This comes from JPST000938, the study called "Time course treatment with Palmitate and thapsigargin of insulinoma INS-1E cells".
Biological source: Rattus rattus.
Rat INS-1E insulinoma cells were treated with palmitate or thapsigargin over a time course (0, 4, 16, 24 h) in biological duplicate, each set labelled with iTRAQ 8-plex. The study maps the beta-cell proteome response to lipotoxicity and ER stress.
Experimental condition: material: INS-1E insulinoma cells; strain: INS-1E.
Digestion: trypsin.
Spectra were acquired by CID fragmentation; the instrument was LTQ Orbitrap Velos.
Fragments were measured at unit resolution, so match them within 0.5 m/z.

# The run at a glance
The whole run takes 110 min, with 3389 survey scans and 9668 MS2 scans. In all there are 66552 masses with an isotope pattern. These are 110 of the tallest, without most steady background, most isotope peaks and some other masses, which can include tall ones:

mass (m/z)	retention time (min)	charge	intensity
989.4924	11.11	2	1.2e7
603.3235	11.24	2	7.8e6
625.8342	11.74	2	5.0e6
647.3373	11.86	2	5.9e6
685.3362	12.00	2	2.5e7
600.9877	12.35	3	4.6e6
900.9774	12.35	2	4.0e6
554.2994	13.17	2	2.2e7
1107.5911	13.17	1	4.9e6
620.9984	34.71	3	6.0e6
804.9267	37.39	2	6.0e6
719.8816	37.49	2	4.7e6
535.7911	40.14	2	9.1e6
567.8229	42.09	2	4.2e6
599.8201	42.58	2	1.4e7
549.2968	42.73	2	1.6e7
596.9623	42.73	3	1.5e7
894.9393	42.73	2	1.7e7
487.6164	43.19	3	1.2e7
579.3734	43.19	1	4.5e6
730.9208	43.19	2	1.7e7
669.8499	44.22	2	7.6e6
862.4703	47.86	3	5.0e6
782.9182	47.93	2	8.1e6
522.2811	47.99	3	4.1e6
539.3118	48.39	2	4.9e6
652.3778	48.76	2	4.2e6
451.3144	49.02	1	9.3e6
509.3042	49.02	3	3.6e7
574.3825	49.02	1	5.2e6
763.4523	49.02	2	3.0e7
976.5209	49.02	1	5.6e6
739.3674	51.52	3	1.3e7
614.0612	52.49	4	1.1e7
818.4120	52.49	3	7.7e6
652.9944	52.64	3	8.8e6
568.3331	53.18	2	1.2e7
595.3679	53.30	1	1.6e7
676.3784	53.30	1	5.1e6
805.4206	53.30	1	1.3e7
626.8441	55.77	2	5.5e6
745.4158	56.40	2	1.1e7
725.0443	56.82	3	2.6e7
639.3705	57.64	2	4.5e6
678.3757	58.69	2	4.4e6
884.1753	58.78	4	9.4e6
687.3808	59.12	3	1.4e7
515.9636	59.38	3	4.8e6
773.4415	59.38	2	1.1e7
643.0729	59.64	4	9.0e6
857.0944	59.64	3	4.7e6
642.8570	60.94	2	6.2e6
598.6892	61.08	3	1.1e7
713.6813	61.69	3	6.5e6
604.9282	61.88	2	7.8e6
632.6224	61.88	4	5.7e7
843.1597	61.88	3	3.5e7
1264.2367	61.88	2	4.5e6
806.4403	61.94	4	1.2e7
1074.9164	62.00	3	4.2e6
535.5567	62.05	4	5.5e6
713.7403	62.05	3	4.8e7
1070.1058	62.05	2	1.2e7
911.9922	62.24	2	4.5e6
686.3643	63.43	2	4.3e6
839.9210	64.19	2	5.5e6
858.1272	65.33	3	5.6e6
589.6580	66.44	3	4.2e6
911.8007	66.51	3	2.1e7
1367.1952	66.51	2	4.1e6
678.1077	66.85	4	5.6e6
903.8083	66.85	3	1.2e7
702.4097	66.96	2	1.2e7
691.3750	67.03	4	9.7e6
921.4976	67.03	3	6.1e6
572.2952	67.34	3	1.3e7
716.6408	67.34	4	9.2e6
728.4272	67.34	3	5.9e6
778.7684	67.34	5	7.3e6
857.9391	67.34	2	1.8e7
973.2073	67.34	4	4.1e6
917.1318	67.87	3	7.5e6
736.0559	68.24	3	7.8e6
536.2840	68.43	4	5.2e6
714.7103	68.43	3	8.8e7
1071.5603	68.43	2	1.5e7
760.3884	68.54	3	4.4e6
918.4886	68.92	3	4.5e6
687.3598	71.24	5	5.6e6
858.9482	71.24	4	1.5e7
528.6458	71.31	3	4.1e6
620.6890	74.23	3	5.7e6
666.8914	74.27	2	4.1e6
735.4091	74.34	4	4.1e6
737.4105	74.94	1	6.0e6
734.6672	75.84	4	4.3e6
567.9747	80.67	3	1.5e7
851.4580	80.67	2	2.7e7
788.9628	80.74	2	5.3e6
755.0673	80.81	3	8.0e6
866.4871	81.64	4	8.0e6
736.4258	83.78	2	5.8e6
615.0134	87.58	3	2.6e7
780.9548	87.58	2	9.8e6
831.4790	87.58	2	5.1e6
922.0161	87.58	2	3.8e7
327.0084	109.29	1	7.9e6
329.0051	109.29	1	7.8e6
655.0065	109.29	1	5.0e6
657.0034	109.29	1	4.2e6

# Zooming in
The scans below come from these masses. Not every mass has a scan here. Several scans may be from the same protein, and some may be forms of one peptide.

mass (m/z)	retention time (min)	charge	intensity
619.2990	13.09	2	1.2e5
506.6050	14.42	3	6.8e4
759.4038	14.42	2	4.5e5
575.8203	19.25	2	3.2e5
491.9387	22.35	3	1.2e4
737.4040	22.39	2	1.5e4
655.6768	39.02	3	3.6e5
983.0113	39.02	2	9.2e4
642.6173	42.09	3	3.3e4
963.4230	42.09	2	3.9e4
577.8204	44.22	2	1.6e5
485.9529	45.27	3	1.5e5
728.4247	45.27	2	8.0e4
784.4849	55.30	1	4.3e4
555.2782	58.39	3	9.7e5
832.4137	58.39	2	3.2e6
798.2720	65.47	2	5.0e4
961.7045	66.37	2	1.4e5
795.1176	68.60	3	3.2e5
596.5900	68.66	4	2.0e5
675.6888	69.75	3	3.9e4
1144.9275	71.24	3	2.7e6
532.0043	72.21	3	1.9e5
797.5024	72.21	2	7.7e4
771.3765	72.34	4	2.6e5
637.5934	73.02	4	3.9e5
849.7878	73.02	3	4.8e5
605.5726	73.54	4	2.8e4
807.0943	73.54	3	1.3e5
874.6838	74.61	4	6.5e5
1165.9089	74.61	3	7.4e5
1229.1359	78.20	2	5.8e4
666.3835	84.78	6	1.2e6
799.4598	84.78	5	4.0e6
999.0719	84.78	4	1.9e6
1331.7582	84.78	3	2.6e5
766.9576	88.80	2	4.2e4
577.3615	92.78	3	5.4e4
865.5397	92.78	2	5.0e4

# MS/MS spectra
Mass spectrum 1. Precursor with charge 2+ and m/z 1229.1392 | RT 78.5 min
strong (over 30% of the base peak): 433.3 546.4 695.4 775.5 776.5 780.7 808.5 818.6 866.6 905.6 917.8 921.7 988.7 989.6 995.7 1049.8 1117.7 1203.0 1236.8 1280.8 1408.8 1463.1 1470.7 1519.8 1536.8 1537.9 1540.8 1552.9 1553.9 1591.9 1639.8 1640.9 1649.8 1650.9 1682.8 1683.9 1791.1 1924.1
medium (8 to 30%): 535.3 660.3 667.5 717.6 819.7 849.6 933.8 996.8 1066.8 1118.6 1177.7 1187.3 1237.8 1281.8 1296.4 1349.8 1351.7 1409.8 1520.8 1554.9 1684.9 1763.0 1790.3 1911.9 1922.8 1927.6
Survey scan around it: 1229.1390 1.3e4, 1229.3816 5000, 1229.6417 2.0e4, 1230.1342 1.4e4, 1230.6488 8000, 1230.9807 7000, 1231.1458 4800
Peak identities: b2 535.3; a3 667.5; b3 695.4; b4 808.5; y7 818.6; y7 iso1 819.7; y8 917.8; b5 921.7; y9 988.7; y9 iso1 989.6; b6 1049.8; y10 1117.7; y10 iso1 1118.6; b7 1177.7; y11 1280.8; y11 iso1 1281.8; y12 1408.8; y12 iso1 1409.8; y13 1536.8; b10 1540.8; b11 1639.8; b11 iso1 1640.9; y14 1649.8; y14 iso1 1650.9; y15 1763.0
Rank 1: [+304.2054]-TEC[+57.0215]LIQQYEAVSLLNSER
Estimated confidence: 90%
Competing matches: n/a
From: Microtubule-actin cross-linking factor 1 (Macf1, D3ZHV2, Rattus norvegicus)

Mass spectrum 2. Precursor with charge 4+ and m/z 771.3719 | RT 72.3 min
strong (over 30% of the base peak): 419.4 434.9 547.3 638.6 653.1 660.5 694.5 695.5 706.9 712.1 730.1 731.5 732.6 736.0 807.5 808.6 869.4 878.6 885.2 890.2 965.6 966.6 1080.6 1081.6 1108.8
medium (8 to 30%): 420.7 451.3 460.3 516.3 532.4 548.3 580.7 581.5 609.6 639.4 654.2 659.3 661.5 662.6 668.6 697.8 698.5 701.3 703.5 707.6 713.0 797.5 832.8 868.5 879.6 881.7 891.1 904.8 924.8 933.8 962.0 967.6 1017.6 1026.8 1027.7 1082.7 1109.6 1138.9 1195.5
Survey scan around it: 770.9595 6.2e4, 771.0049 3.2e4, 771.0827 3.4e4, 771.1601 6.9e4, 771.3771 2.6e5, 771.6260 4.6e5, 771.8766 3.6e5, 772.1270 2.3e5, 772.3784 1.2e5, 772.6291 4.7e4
Peak identities: b1 419.4; b5^2 434.9; y4 460.3; b2 532.4; y5 547.3; y5 iso1 548.3; y11^2 609.6; b8^2 638.6; y12^2 653.1; b3 660.5; b3 iso1 661.5; y6 694.5; y6 iso1 695.5; a4 703.5; b15^3 706.9; b9^2 712.1; b4 731.5; b4 iso1 732.6; b16^3 736.0; b18^3 797.5; y7 807.5; y7 iso1 808.6; b11^2 832.8; b5 868.5; y8 878.6; y8 iso1 879.6; b12^2 890.2; y16^2 904.8; b13^2 933.8; y17^2 962.0; y9 965.6; y9 iso1 966.6; y18^2 1026.8; y10 1080.6; y10 iso1 1081.6; b17^2 1138.9; b18^2 1195.5
Rank 1: [+304.2054]-NLQAHYEDFLQDSHDSALFSVADR
Estimated confidence: 99%
Competing matches: n/a
From: Microtubule-actin cross-linking factor 1 (Macf1, D3ZHV2, Rattus norvegicus)

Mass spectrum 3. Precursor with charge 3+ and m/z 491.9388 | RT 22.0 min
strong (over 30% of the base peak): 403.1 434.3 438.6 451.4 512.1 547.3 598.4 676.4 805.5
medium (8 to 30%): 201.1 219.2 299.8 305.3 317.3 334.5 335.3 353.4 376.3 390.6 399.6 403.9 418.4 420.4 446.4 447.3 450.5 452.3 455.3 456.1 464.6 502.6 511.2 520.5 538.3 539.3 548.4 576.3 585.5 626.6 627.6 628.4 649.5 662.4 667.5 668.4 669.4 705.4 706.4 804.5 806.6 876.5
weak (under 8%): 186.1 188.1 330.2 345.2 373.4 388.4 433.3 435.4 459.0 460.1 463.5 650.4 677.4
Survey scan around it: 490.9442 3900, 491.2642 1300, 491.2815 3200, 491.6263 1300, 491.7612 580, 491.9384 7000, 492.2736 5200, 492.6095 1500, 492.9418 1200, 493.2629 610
Peak identities: y2^2 299.8; y3^2 335.3; b4^2 403.1; y1-H2O 433.3; b1 434.3; b1 iso1 435.4; b5^2 438.6; y1 451.4; y1 iso1 452.3; y5^2 464.6; b6^2 or y6-H2O^2 512.1; b2 547.3; b2 iso1 548.4; y2 598.4; y3 669.4; b3 676.4; b3 iso1 677.4; b4 805.5; b4 iso1 806.6; b5 876.5
Rank 1: [+304.2054]-EIEEAM[+15.9949]K[+304.2054]
Estimated confidence: 99%
Competing matches: n/a
From: Serine and arginine rich splicing factor 11 (Srsf11, A0ABK0LAC0, Rattus norvegicus)

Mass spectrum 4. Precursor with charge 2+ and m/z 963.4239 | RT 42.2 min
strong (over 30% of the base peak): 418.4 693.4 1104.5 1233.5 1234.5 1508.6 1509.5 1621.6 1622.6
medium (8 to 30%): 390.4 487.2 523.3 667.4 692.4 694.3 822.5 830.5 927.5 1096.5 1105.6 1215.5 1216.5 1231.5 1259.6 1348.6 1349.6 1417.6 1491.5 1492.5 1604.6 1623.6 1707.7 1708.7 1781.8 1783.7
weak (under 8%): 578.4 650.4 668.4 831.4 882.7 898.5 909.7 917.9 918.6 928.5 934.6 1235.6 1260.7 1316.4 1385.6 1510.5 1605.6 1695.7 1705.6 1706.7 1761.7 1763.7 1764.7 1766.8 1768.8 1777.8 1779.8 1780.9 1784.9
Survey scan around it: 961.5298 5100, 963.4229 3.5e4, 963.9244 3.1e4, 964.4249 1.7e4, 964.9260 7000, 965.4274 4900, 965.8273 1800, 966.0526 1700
Peak identities: a1 390.4; b1 418.4; y4 523.3; b2 578.4; y6-NH3 650.4; y6 667.4; y6 iso1 668.4; b3 693.4; b3 iso1 694.3; b4 822.5; y7 830.5; y7 iso1 831.4; y8-NH3 927.5; y8-NH3 iso1 928.5; b6 1096.5; y9 1104.5; y9 iso1 1105.6; y10-H2O 1215.5; y10 1233.5; y10 iso1 1234.5; b7 1259.6; b7 iso1 1260.7; y11 1348.6; y11 iso1 1349.6; b9-H2O 1385.6; y12-NH3 1491.5; y12-NH3 iso1 1492.5; y12 1508.6; y12 iso1 1509.5
Rank 1: [+304.2054]-IC[+57.0215]DEC[+57.0215]NYGSYQGR
Estimated confidence: 99%
Competing matches: n/a
From: PHD finger-like domain-containing protein 5A (Phf5a, P83871, Rattus norvegicus)

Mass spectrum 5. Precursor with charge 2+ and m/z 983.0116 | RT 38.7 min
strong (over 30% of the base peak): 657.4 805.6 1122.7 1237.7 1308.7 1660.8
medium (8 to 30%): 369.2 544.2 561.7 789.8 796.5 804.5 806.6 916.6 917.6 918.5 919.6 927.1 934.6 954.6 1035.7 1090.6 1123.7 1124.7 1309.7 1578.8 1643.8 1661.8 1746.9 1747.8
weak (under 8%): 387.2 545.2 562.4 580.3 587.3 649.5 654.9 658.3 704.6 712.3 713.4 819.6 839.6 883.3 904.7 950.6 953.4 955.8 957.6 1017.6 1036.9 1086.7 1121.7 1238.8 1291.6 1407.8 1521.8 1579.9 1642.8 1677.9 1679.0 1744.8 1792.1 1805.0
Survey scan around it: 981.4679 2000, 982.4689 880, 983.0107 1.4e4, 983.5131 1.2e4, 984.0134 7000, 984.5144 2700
Peak identities: b4-H2O 369.2; b4 387.2; y9^2 654.9; b7 657.4; b7 iso1 658.3; y10^2 704.6; y12^2 789.8; y4 805.6; y4 iso1 806.6; y13^2 839.6; y5-H2O 916.6; y5 934.6; y6-H2O 1017.6; y6 1035.7; y6 iso1 1036.9; y7 1122.7; y7 iso1 1123.7; y8 1237.7; y8 iso1 1238.8; y9 1308.7; y9 iso1 1309.7; y10 1407.8; y11 1521.8; y12 1578.8; y12 iso1 1579.9; y13 1677.9; y13 iso1 1679.0
Rank 1: [+42.0106]-ASSVGNVADSTEPTK[+304.2054]R
Estimated confidence: 99%
Competing matches: n/a
From: a variant or close relative of UDP-N-acetylglucosamine--peptide N-acetylglucosaminyltransferase 110 kDa subunit (Ogt, P56558, Rattus norvegicus)

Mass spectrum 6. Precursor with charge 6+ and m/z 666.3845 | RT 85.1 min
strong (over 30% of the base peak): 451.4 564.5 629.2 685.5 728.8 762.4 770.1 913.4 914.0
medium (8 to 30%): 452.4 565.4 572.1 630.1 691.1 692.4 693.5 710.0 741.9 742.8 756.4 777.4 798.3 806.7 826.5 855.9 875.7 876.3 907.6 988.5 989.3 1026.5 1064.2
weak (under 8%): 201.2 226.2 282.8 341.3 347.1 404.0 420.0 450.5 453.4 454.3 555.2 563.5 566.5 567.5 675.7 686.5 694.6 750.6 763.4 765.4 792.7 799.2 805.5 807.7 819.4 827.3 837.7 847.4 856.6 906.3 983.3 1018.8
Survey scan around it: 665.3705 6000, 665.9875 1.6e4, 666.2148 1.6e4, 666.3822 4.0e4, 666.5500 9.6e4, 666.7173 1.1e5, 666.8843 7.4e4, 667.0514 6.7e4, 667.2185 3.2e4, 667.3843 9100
Peak identities: y1^2 226.2; y2^2 282.8; y1 451.4; y1 iso1 452.4; y2 564.5; y2 iso1 565.4; b7^2 567.5; y8^2 629.2; y9^2 685.5; y3 692.4; b13^3 728.8; b4 777.4; y4 805.5; b11^2 819.4; y12^2 855.9; b17^3 875.7; y13^2 906.3; b18^3 913.4; b20^3 988.5
Rank 1: [+304.2054]-DLDELSRYPEDK[+304.2054]ITPENLPQILLQLK[+304.2054]
Estimated confidence: 95%
Competing matches: n/a
From: Matrin-3 (Matr3, P43244, Rattus norvegicus)

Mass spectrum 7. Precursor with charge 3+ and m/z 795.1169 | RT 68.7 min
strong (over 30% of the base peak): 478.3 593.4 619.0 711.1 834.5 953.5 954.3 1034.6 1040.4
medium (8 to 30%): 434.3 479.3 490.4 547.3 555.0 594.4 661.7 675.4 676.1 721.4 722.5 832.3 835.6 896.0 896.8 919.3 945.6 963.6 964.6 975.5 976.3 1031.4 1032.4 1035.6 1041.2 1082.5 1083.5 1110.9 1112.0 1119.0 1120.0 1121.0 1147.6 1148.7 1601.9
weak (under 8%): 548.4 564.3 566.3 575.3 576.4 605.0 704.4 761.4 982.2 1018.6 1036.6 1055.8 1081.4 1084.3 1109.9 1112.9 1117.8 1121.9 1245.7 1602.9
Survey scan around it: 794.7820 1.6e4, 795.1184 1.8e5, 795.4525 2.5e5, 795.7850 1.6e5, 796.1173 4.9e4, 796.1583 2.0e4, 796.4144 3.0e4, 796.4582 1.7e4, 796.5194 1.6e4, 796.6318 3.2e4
Peak identities: b1 434.3; y4 478.3; y4 iso1 479.3; b3^2 490.4; b2 547.3; b2 iso1 548.4; b4^2 555.0; y5-H2O 575.3; y5-NH3 576.4; y5 593.4; y5 iso1 594.4; b5^2 619.0; b6^2 675.4; y6-NH3 704.4; b7^2 711.1; y6 721.4; y6 iso1 722.5; b9^2 832.3; y7 834.5; y7 iso1 835.6; b10^2 896.0; y13^2 919.3; b11^2 953.5; y8 963.6; y8 iso1 964.6; y14^2 975.5; b12^2 982.2; y9 1034.6; y9 iso1 1035.6; b13^2 1055.8; y10 1147.6; y10 iso1 1148.7
Rank 1: [+304.2054]-ELK[+304.2054]EQLAELQN[+0.9840]GFVR
Estimated confidence: 98%
Competing matches: n/a
From: Golgin subfamily A member 2 (Golga2, Q62839, Rattus norvegicus)

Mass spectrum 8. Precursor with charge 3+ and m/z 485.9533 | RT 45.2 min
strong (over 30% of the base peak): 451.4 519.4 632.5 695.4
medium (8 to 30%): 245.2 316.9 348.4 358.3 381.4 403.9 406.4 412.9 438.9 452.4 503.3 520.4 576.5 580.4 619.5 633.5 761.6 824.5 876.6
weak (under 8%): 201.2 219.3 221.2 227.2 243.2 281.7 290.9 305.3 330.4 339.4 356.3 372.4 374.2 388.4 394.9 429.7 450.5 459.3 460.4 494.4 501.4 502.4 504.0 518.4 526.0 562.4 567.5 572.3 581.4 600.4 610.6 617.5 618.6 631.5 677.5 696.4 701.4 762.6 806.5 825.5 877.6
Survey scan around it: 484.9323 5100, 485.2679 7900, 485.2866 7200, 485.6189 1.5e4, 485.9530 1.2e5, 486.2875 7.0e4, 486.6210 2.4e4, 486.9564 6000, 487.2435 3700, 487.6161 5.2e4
Peak identities: b3^2 316.9; y3^2 348.4; b4^2 381.4; y4-H2O^2 403.9; b1 406.4; y4^2 412.9; b5^2 438.9; y1 451.4; y1 iso1 452.4; b2-H2O 501.4; b6^2 503.3; b2 519.4; b2 iso1 520.4; y6^2 526.0; y2-H2O 562.4; y2 580.4; y2 iso1 581.4; b3 632.5; b3 iso1 633.5; y3-H2O 677.5; y3 695.4; y3 iso1 696.4; b4 761.6; b4 iso1 762.6; y4-H2O 806.5; y4 824.5; y4 iso1 825.5; b5 876.6; b5 iso1 877.6
Rank 1: [+304.2054]-TILEDEK[+304.2054]
Estimated confidence: 99%
Competing matches: n/a
From: Low-density lipoprotein receptor (Ldlr, P35952, Rattus norvegicus)

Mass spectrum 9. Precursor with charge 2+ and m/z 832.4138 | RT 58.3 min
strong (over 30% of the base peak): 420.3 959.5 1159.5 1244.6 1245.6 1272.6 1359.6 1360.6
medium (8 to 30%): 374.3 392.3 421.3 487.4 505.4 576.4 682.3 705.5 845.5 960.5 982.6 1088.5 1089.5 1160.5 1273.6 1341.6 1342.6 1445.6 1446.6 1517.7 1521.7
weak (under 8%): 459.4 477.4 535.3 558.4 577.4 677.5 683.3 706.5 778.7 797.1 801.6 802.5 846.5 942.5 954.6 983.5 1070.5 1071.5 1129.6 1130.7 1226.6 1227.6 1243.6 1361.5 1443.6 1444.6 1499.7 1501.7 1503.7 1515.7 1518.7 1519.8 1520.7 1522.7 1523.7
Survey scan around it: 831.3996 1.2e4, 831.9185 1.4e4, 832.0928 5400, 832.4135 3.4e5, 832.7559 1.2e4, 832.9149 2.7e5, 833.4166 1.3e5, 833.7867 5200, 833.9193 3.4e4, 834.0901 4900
Peak identities: b1 392.3; y4 420.3; y4 iso1 421.3; a2 477.4; b2-H2O 487.4; b2 505.4; y5 535.3; b3-H2O 558.4; b3 576.4; b3 iso1 577.4; a4 677.5; y6 682.3; y6 iso1 683.3; b4 705.5; b4 iso1 706.5; b5-H2O 801.6; y7 845.5; y7 iso1 846.5; y8-NH3 942.5; a6 954.6; y8 959.5; y8 iso1 960.5; b6 982.6; b6 iso1 983.5; y9-H2O 1070.5; y9 1088.5; y9 iso1 1089.5; b7 1129.6; b7 iso1 1130.7; y10 1159.5; y10 iso1 1160.5; b8-H2O 1226.6; b8 1244.6; b8 iso1 1245.6; y11 1272.6; y11 iso1 1273.6
Rank 1: [+304.2054]-SLAENYFDSTGR
Estimated confidence: 99%
Competing matches: n/a
From: Glutathione S-transferase LANCL1 (Lancl1, Q9QX69, Rattus norvegicus)

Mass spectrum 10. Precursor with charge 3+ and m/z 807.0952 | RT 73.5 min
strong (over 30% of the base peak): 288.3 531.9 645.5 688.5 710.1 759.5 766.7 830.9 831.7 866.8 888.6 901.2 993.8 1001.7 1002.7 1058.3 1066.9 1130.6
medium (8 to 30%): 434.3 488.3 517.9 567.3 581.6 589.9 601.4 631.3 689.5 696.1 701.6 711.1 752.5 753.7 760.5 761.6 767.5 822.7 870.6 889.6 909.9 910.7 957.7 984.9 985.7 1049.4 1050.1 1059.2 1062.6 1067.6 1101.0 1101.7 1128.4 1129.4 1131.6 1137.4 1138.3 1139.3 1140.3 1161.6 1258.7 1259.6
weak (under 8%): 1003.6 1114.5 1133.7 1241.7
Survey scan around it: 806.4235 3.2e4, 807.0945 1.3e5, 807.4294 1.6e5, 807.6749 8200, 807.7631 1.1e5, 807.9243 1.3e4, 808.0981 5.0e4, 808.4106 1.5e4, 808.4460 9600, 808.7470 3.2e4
Peak identities: y2 288.3; b1 434.3; y4 488.3; b6^2 531.9; b7^2 581.6; y5 601.4; b8^2 645.5; y6 688.5; y6 iso1 689.5; b9^2 710.1; y7 759.5; y7 iso1 760.5; b10^2 766.7; b11^2 830.9; b12^2 866.8; y8-H2O 870.6; y8 888.6; y8 iso1 889.6; b13-H2O^2 901.2; b13^2 909.9; b14-H2O^2 957.7; y17^2 993.8; y9 1001.7; y9 iso1 1002.7; b6 1062.6; b16^2 1066.9; y10 1130.6; y10 iso1 1131.6; a7 1133.7; b7 1161.6; y11-NH3 1241.7; y11 1258.7; y11 iso1 1259.6
Rank 1: [+304.2054]-EQRESQVQELEASLAELR
Estimated confidence: 99%
Competing matches: n/a
From: Golgin subfamily A member 2 (Golga2, Q62839, Rattus norvegicus)

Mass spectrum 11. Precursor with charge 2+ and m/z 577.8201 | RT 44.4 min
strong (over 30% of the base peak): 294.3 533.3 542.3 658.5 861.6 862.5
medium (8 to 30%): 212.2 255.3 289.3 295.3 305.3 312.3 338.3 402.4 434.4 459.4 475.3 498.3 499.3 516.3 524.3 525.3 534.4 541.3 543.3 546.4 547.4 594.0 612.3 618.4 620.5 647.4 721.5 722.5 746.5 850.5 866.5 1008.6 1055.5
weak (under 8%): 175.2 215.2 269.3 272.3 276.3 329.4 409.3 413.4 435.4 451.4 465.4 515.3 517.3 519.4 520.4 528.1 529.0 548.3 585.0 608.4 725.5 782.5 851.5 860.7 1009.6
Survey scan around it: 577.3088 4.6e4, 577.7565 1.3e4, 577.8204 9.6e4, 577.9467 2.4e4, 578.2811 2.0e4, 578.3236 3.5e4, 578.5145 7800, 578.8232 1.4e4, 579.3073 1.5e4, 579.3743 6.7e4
Peak identities: y1 175.2; y5^2 269.3; y2 276.3; b1 434.4; b1 iso1 435.4; b2 547.4; b2 iso1 548.3; y6 608.4; b3 618.4; y7 721.5; b6-H2O 861.6; b6-H2O iso1 862.5
Rank 1: [+304.2054]-ELASSSTR
Estimated confidence: 95%
Competing matches: n/a
From: Collagen alpha-1(XVII) chain (Col17a1, A0A0G2K449, Rattus norvegicus)

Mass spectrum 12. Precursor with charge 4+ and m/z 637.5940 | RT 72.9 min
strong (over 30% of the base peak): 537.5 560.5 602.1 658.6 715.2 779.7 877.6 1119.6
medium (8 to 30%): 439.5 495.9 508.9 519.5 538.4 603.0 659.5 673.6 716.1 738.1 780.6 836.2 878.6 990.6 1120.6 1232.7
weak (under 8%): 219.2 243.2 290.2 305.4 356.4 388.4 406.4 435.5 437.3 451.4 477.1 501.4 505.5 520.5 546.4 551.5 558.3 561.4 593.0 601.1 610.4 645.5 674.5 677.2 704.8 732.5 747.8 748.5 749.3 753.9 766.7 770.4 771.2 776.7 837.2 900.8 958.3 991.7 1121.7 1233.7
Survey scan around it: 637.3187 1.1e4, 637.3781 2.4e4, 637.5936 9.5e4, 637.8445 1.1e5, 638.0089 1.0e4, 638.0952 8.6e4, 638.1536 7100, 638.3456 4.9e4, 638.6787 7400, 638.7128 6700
Peak identities: y3^2 219.2; y2 290.2; b1 406.4; y4^2 435.5; y3 437.3; y8^3 or b5^2 439.5; b6^2 495.9; b2-H2O 501.4; y5^2 508.9; b2 519.5; b2 iso1 520.5; y6^2 537.5; b7^2 560.5; y7^2 602.1; y8^2 658.6; b9^2 673.6; y9^2 715.2; b10^2 738.1; b4 748.5; b4 iso1 749.3; y10^2 779.7; y11^2 836.2; b5 877.6; b5 iso1 878.6; y12^2 900.8; y13^2 958.3; b6 990.6; b6 iso1 991.7; b7 1119.6; b7 iso1 1120.6; b8 1232.7; b8 iso1 1233.7
Rank 1: [+304.2054]-TLNDELEIIEGM[+15.9949]K[+304.2054]FDR
Estimated confidence: 99%
Competing matches: n/a
From: 60 kDa heat shock protein, mitochondrial (Hspd1, P63039, Rattus norvegicus)

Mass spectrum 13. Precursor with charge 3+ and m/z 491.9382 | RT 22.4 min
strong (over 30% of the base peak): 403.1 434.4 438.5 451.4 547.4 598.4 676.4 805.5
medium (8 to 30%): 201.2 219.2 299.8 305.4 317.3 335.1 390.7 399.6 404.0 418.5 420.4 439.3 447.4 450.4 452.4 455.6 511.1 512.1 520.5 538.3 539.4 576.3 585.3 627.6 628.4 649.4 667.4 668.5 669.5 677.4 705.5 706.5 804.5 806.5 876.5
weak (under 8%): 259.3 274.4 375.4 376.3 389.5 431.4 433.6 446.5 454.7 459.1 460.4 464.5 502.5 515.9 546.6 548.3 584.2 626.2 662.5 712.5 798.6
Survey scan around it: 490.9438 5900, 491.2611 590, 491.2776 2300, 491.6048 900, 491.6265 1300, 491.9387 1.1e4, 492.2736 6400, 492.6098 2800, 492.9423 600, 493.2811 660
Same precursor as scan 3 and at about the same time. The peaks in common include that scan's b4^2, b5, b5^2, y1, y2, y2^2, y3 and y5^2.
Peak identities: y2^2 299.8; b4^2 403.1; b1 434.4; b5^2 438.5; y1 451.4; y1 iso1 452.4; y5^2 464.5; b2 547.4; b2 iso1 548.3; y2 598.4; y3 669.5; b3 676.4; b3 iso1 677.4; y4 798.6; b4 805.5; b4 iso1 806.5; b5 876.5
Rank 1: [+304.2054]-EIEEAM[+15.9949]K[+304.2054]
Estimated confidence: 99%
Competing matches: n/a
From: Serine and arginine rich splicing factor 11 (Srsf11, A0ABK0LAC0, Rattus norvegicus)

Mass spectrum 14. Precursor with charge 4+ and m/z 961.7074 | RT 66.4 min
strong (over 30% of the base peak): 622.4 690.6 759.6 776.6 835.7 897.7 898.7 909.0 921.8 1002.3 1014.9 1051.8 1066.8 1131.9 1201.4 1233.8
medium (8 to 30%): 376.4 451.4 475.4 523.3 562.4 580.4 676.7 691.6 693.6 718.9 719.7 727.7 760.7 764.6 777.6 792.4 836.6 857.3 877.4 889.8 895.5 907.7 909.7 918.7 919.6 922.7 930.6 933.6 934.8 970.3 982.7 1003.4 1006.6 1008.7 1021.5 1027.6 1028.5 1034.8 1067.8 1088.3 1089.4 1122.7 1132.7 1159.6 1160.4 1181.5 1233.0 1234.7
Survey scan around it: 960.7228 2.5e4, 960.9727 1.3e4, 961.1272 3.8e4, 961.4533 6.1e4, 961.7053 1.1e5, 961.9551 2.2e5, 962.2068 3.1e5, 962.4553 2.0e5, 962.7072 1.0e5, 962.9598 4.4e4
Peak identities: b1 376.4; y1 451.4; b2 523.3; y2 580.4; b3 622.4; y3 693.6; b4 759.6; y4 764.6; y5 835.7; y5 iso1 836.6; y13^2 909.0; y6 982.7; y15^2 1002.3; y16^2 1066.8
Rank 1: [+304.2054]-AFVHWYVGEGMEEGEFSEAREDM[+15.9949]AALEK[+304.2054] via the M+2 peak
Estimated confidence: 80%
Competing matches: [+304.2054]-AFVHWYVGEGM[+15.9949]EEGEFSEAREDMAALEK[+304.2054] via the M+2 peak (confidence 5%)
The fragments leave the site open.
From: Tubulin alpha-1A chain (Tuba1a, P68370, Rattus norvegicus) (or a close relative)

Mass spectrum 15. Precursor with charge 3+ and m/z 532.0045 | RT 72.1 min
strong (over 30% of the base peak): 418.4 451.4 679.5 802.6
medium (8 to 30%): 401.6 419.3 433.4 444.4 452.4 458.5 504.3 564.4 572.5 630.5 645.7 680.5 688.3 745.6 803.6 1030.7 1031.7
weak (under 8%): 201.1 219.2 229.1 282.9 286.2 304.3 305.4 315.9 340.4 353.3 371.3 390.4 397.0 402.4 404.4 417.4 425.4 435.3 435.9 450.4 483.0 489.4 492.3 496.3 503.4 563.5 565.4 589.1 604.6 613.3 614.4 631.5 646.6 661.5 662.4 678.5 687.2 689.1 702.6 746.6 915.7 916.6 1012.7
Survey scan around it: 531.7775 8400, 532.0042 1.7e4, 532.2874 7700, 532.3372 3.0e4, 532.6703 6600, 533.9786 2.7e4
Peak identities: y2^2 282.9; y3^2 340.4; a1 390.4; y4^2 397.0; b1 418.4; b1 iso1 419.3; y5^2 425.4; y1-H2O 433.4; y1 451.4; y1 iso1 452.4; b6^2 458.5; y6^2 483.0; a2 489.4; y2 564.4; y2 iso1 565.4; b8^2 572.5; b3 630.5; b3 iso1 631.5; y3-H2O 661.5; y3 679.5; y3 iso1 680.5; b4 745.6; b4 iso1 746.6; b5 802.6; b5 iso1 803.6; b6 915.7; b6 iso1 916.6; b7 1030.7; b7 iso1 1031.7
Rank 1: [+304.2054]-IVLN[+0.9840]GIDLK[+304.2054]
Estimated confidence: 98%
Competing matches: n/a
From: UDP-N-acetylglucosamine--peptide N-acetylglucosaminyltransferase 110 kDa subunit (Ogt, P56558, Rattus norvegicus)

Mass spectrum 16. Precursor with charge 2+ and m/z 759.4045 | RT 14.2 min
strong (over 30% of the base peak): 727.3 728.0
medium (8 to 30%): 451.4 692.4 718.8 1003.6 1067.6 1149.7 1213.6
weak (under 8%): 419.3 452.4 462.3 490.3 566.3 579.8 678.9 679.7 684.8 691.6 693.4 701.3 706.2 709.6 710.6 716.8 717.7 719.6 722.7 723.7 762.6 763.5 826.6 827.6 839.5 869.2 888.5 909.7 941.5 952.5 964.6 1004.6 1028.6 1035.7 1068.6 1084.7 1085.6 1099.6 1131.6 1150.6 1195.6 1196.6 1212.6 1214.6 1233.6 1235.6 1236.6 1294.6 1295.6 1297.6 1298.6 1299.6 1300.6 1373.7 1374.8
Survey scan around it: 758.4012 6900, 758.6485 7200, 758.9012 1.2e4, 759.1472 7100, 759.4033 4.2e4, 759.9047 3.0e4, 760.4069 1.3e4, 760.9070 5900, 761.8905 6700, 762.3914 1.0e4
Peak identities: b1 419.3; y1 451.4; y1 iso1 452.4; a2 462.3; b2 490.3; y2 566.3; b4 692.4; b4 iso1 693.4; y4 826.6; y4 iso1 827.6; b6 952.5; y6 1028.6; b7 1067.6; b7 iso1 1068.6; y7 1099.6
Rank 1: [+304.2054]-NASDM[+15.9949]IDK[+304.2054]
Estimated confidence: 99%
Competing matches: n/a
From: ATP synthase F(1) complex subunit gamma, mitochondrial (Atp5f1c, P35435, Rattus norvegicus)

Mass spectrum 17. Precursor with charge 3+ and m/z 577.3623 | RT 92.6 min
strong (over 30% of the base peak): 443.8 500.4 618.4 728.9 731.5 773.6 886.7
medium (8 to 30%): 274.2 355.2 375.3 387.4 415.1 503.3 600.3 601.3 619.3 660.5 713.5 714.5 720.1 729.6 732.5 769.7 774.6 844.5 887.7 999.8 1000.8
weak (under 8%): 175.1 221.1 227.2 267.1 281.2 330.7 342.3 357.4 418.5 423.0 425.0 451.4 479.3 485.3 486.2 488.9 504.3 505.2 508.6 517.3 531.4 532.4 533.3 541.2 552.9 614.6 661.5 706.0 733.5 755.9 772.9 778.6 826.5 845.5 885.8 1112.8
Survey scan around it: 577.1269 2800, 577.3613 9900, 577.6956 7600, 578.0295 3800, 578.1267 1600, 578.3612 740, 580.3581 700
Peak identities: y1 175.1; y2 274.2; y3 375.3; b4^2 387.4; b1 418.5; y7^2 423.0; b5^2 443.8; y8^2 479.3; y4-H2O 485.3; b6^2 500.4; y4 503.3; y4 iso1 504.3; b2 531.4; y10^2 or y5-H2O 600.3; b8^2 614.6; y5 618.4; y5 iso1 619.3; b3 660.5; b3 iso1 661.5; y6-H2O 713.5; b10-H2O^2 720.1; b10^2 728.9; y6 731.5; y6 iso1 732.5; b11-H2O^2 769.7; b4 773.6; b4 iso1 774.6; b11^2 778.6; y7-H2O 826.5; y7 844.5; y7 iso1 845.5; b5 886.7; b5 iso1 887.7; b6 999.8; b6 iso1 1000.8; b7 1112.8
Rank 1: [+304.2054]-LLELILLDQTVR
Estimated confidence: 99%
Competing matches: n/a
From: Vir like m6A methyltransferase associated (Virma, D3ZKC9, Rattus norvegicus)

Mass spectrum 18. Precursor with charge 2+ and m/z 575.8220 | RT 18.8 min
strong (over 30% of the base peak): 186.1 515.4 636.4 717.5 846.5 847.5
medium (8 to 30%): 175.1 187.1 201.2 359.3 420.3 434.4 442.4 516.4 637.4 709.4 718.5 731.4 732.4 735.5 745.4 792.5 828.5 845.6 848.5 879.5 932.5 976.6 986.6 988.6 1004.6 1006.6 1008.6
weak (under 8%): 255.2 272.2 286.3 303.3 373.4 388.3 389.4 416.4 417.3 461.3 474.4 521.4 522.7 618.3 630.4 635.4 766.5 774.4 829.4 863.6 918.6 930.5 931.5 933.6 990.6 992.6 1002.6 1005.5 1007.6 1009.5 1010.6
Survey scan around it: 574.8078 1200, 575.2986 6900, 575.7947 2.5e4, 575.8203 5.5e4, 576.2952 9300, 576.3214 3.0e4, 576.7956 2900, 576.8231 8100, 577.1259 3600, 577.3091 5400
Peak identities: y1 175.1; y2-NH3 286.3; y2 303.3; y6^2 359.3; y3 416.4; b1 434.4; y4 515.4; y4 iso1 516.4; b2 521.4; b3-H2O 618.3; y5 630.4; b3 636.4; b3 iso1 637.4; y6 717.5; y6 iso1 718.5; b4 735.5; b5 848.5; b6 976.6
Rank 1: [+304.2054]-ESDVLQR
Estimated confidence: 98%
Competing matches: n/a
From: Peripheral plasma membrane protein CASK (Cask, Q62915, Rattus norvegicus)

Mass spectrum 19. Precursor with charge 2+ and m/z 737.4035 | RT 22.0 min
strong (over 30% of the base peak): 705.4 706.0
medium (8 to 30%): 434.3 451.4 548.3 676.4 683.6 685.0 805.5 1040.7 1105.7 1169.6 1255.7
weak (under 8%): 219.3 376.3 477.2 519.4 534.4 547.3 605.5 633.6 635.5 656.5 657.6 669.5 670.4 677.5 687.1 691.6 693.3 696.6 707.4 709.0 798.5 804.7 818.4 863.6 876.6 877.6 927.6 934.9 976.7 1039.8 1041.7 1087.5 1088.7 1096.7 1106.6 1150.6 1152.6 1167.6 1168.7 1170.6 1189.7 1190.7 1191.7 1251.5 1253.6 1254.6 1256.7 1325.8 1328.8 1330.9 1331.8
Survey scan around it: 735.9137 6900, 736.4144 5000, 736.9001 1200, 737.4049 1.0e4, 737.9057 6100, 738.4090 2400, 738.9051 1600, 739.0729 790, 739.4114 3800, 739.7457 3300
Same neutral mass as scan 13, in a different charge state and at about the same time. Shared peaks include scan 13's b1, b2, b3, b4, b5, y1, y3 and y4.
Peak identities: b1 434.3; y1 451.4; a2 519.4; b2 547.3; y3 669.5; y3 iso1 670.4; b3 676.4; b3 iso1 677.5; y4 798.5; b4 805.5; b5 876.6; b5 iso1 877.6; y5 927.6; y6 1040.7; y6 iso1 1041.7
Rank 1: [+304.2054]-EIEEAM[+15.9949]K[+304.2054]
Estimated confidence: 90%
Competing matches: n/a
From: Serine and arginine rich splicing factor 11 (Srsf11, A0ABK0LAC0, Rattus norvegicus)

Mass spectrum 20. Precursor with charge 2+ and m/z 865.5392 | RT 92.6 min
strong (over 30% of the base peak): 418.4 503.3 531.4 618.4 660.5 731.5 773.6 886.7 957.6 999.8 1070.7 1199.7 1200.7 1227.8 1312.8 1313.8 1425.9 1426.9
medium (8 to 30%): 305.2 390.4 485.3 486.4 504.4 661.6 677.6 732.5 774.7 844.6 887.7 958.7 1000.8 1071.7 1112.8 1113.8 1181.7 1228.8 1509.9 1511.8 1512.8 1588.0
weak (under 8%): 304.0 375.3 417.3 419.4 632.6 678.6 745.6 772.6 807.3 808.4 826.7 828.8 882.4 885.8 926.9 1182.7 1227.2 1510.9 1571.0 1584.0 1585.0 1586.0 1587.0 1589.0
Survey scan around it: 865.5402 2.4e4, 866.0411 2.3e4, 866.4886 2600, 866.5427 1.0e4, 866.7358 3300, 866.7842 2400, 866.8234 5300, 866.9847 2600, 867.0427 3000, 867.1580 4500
Same neutral mass as scan 17, in a different charge state and at about the same time. The peaks in common include that scan's b5, b6, b7, y3, y4, y5, y6 and y7.
Peak identities: y3 375.3; a1 390.4; b1 418.4; b1 iso1 419.4; y4-H2O 485.3; y4 503.3; y4 iso1 504.4; b2 531.4; y5 618.4; a3 632.6; b3 660.5; b3 iso1 661.6; y6 731.5; y6 iso1 732.5; a4 745.6; b4 773.6; b4 iso1 774.7; y7 844.6; b5 886.7; b5 iso1 887.7; y8 957.6; y8 iso1 958.7; b6 999.8; b6 iso1 1000.8; y9 1070.7; y9 iso1 1071.7; b7 1112.8; b7 iso1 1113.8; y10-H2O 1181.7; y10 1199.7; y10 iso1 1200.7; b8 1227.8; b8 iso1 1228.8; y11 1312.8; y11 iso1 1313.8
Rank 1: [+304.2054]-LLELILLDQTVR
Estimated confidence: 99%
Competing matches: n/a
From: Vir like m6A methyltransferase associated (Virma, D3ZKC9, Rattus norvegicus)

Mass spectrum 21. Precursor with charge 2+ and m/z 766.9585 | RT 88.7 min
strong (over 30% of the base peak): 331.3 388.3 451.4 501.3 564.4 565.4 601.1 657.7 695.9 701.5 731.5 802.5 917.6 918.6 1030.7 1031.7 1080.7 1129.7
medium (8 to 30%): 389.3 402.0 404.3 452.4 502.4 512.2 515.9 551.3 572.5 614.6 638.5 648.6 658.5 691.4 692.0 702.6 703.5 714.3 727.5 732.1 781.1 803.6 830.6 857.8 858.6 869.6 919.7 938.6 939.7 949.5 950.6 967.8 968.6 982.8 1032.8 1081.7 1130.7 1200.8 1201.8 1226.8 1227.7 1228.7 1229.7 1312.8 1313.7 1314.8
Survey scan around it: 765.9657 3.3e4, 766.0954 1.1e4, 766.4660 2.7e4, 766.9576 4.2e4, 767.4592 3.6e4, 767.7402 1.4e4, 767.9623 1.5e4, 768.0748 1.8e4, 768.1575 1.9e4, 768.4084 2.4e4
Peak identities: b1 404.3; b2 501.3; b2 iso1 502.4; y7 918.6; y7 iso1 919.7; y9 1129.7; y9 iso1 1130.7; b8-NH3 1228.7; b8-NH3 iso1 1229.7
Rank 1: [+304.2054]-VPNSVLW[+31.9898]LLR
Estimated confidence: 55%
Competing matches: n/a
From: UDP-N-acetylglucosamine--peptide N-acetylglucosaminyltransferase 110 kDa subunit (Ogt, P56558, Rattus norvegicus), if the peptide is right

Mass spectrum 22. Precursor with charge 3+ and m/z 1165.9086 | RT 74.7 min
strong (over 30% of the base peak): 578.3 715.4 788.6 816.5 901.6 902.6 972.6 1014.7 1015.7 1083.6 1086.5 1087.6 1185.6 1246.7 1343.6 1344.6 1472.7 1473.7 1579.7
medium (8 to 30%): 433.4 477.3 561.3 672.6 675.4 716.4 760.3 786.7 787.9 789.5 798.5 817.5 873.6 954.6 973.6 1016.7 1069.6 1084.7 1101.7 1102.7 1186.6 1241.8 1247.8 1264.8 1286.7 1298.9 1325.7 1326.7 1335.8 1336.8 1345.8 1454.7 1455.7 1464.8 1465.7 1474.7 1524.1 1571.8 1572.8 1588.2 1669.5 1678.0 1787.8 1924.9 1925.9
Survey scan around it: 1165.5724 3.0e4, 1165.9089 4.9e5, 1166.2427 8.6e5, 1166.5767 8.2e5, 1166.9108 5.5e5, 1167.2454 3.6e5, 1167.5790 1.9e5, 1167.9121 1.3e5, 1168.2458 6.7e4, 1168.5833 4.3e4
Peak identities: b1 433.4; y5 477.3; b2 561.3; y6 578.3; b3 675.4; y7 715.4; y7 iso1 716.4; y16^2 786.7; b4 788.6; b4 iso1 789.5; y8-H2O 798.5; y8 816.5; y8 iso1 817.5; a5 873.6; b5 901.6; b5 iso1 902.6; y10-H2O 954.6; y10 972.6; y10 iso1 973.6; b6 1014.7; b6 iso1 1015.7; y11-NH3 1069.6; b7-H2O 1083.6; y11 1086.5; y11 iso1 1087.6; b7 1101.7; b7 iso1 1102.7; y12 1185.6; y12 iso1 1186.6; y24^2 1241.8; b8-H2O 1246.7; b8 1264.8; y13 1286.7; y14-H2O 1325.7; y14-NH3 1326.7; b9 1335.8; b9 iso1 1336.8; y14 1343.6; y14 iso1 1344.6; b10 1464.8; b10 iso1 1465.7; y15 1472.7; y15 iso1 1473.7; y16 1571.8; y16 iso1 1572.8; y18 1787.8; b14 1924.9; b14 iso1 1925.9
Rank 1: [+304.2054]-QQNLILSYAEDETDVEGTVNGVTHTSTGGR
Estimated confidence: 99%
Competing matches: n/a
From: DnaJ homolog subfamily A member 3, mitochondrial (Dnaja3, A6K4R9, Rattus norvegicus)

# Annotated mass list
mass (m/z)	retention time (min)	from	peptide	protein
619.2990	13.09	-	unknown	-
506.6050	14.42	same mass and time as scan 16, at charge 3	[+304.2054]-NASDM[+15.9949]IDK[+304.2054]	Atp5f1c
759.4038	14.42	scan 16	[+304.2054]-NASDM[+15.9949]IDK[+304.2054]	Atp5f1c
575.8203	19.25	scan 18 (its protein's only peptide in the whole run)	[+304.2054]-ESDVLQR	Cask (rests on one peptide)
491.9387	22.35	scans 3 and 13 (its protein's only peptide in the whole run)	[+304.2054]-EIEEAM[+15.9949]K[+304.2054]	Srsf11 (rests on one peptide)
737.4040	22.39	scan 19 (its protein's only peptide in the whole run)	[+304.2054]-EIEEAM[+15.9949]K[+304.2054]	Srsf11 (rests on one peptide)
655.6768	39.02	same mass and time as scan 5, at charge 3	[+42.0106]-ASSVGNVADSTEPTK[+304.2054]R	a variant or close relative of Ogt
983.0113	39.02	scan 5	[+42.0106]-ASSVGNVADSTEPTK[+304.2054]R	a variant or close relative of Ogt
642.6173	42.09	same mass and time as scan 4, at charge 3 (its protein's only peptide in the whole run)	[+304.2054]-IC[+57.0215]DEC[+57.0215]NYGSYQGR	Phf5a (rests on one peptide)
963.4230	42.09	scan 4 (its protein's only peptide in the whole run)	[+304.2054]-IC[+57.0215]DEC[+57.0215]NYGSYQGR	Phf5a (rests on one peptide)
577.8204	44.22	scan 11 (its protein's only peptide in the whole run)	[+304.2054]-ELASSSTR	Col17a1 (rests on one peptide)
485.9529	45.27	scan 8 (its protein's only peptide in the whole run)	[+304.2054]-TILEDEK[+304.2054]	Ldlr (rests on one peptide)
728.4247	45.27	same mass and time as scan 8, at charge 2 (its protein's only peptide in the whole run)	[+304.2054]-TILEDEK[+304.2054]	Ldlr (rests on one peptide)
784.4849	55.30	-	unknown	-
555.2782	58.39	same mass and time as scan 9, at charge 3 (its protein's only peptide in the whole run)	[+304.2054]-SLAENYFDSTGR	Lancl1 (rests on one peptide)
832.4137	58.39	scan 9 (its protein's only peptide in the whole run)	[+304.2054]-SLAENYFDSTGR	Lancl1 (rests on one peptide)
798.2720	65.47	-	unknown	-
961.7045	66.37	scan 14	[+304.2054]-AFVHWYVGEGMEEGEFSEAREDM[+15.9949]AALEK[+304.2054] via the M+2 peak (site uncertain)	Tuba1a (or a close relative)
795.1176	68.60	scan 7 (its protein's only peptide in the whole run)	[+304.2054]-ELK[+304.2054]EQLAELQN[+0.9840]GFVR	Golga2 (rests on one peptide)
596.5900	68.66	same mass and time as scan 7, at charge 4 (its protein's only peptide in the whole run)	[+304.2054]-ELK[+304.2054]EQLAELQN[+0.9840]GFVR	Golga2 (rests on one peptide)
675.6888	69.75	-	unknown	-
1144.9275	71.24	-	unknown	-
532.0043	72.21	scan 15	[+304.2054]-IVLN[+0.9840]GIDLK[+304.2054]	Ogt
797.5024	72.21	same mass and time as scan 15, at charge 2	[+304.2054]-IVLN[+0.9840]GIDLK[+304.2054]	Ogt
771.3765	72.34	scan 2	[+304.2054]-NLQAHYEDFLQDSHDSALFSVADR	Macf1
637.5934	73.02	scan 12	[+304.2054]-TLNDELEIIEGM[+15.9949]K[+304.2054]FDR	Hspd1
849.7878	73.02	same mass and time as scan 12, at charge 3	[+304.2054]-TLNDELEIIEGM[+15.9949]K[+304.2054]FDR	Hspd1
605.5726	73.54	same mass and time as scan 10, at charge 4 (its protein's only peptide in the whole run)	[+304.2054]-EQRESQVQELEASLAELR	Golga2 (rests on one peptide)
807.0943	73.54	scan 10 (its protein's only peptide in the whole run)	[+304.2054]-EQRESQVQELEASLAELR	Golga2 (rests on one peptide)
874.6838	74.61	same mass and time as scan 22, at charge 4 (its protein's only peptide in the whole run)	[+304.2054]-QQNLILSYAEDETDVEGTVNGVTHTSTGGR	Dnaja3 (rests on one peptide)
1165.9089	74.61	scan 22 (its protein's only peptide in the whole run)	[+304.2054]-QQNLILSYAEDETDVEGTVNGVTHTSTGGR	Dnaja3 (rests on one peptide)
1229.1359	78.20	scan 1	[+304.2054]-TEC[+57.0215]LIQQYEAVSLLNSER	Macf1
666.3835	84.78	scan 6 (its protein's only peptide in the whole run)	[+304.2054]-DLDELSRYPEDK[+304.2054]ITPENLPQILLQLK[+304.2054]	Matr3 (rests on one peptide)
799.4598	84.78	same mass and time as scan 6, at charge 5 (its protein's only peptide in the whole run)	[+304.2054]-DLDELSRYPEDK[+304.2054]ITPENLPQILLQLK[+304.2054]	Matr3 (rests on one peptide)
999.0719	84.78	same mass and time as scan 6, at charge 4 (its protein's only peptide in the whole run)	[+304.2054]-DLDELSRYPEDK[+304.2054]ITPENLPQILLQLK[+304.2054]	Matr3 (rests on one peptide)
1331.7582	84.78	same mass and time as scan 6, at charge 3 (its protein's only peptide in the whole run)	[+304.2054]-DLDELSRYPEDK[+304.2054]ITPENLPQILLQLK[+304.2054]	Matr3 (rests on one peptide)
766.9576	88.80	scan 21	[+304.2054]-VPNSVLW[+31.9898]LLR (uncertain)	Ogt, if the peptide is right
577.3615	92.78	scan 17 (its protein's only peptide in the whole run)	[+304.2054]-LLELILLDQTVR	Virma (rests on one peptide)
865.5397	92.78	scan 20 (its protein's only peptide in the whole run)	[+304.2054]-LLELILLDQTVR	Virma (rests on one peptide)

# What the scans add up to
- Scans 1 and 2: 2 peptides of Microtubule-actin cross-linking factor 1 (Macf1, D3ZHV2, Rattus norvegicus). These scans cover residues 992-1015 and 3796-3813 of its 5430 residues.
- Scans 5 and 15: 2 peptides of UDP-N-acetylglucosamine--peptide N-acetylglucosaminyltransferase 110 kDa subunit (Ogt, P56558, Rattus norvegicus) or of its close relatives. Scan 21 may belong here too.
- Scans 7 and 10: 2 peptides of Golgin subfamily A member 2 (Golga2, Q62839, Rattus norvegicus). These scans cover residues 426-443 and 544-558 of its 998 residues.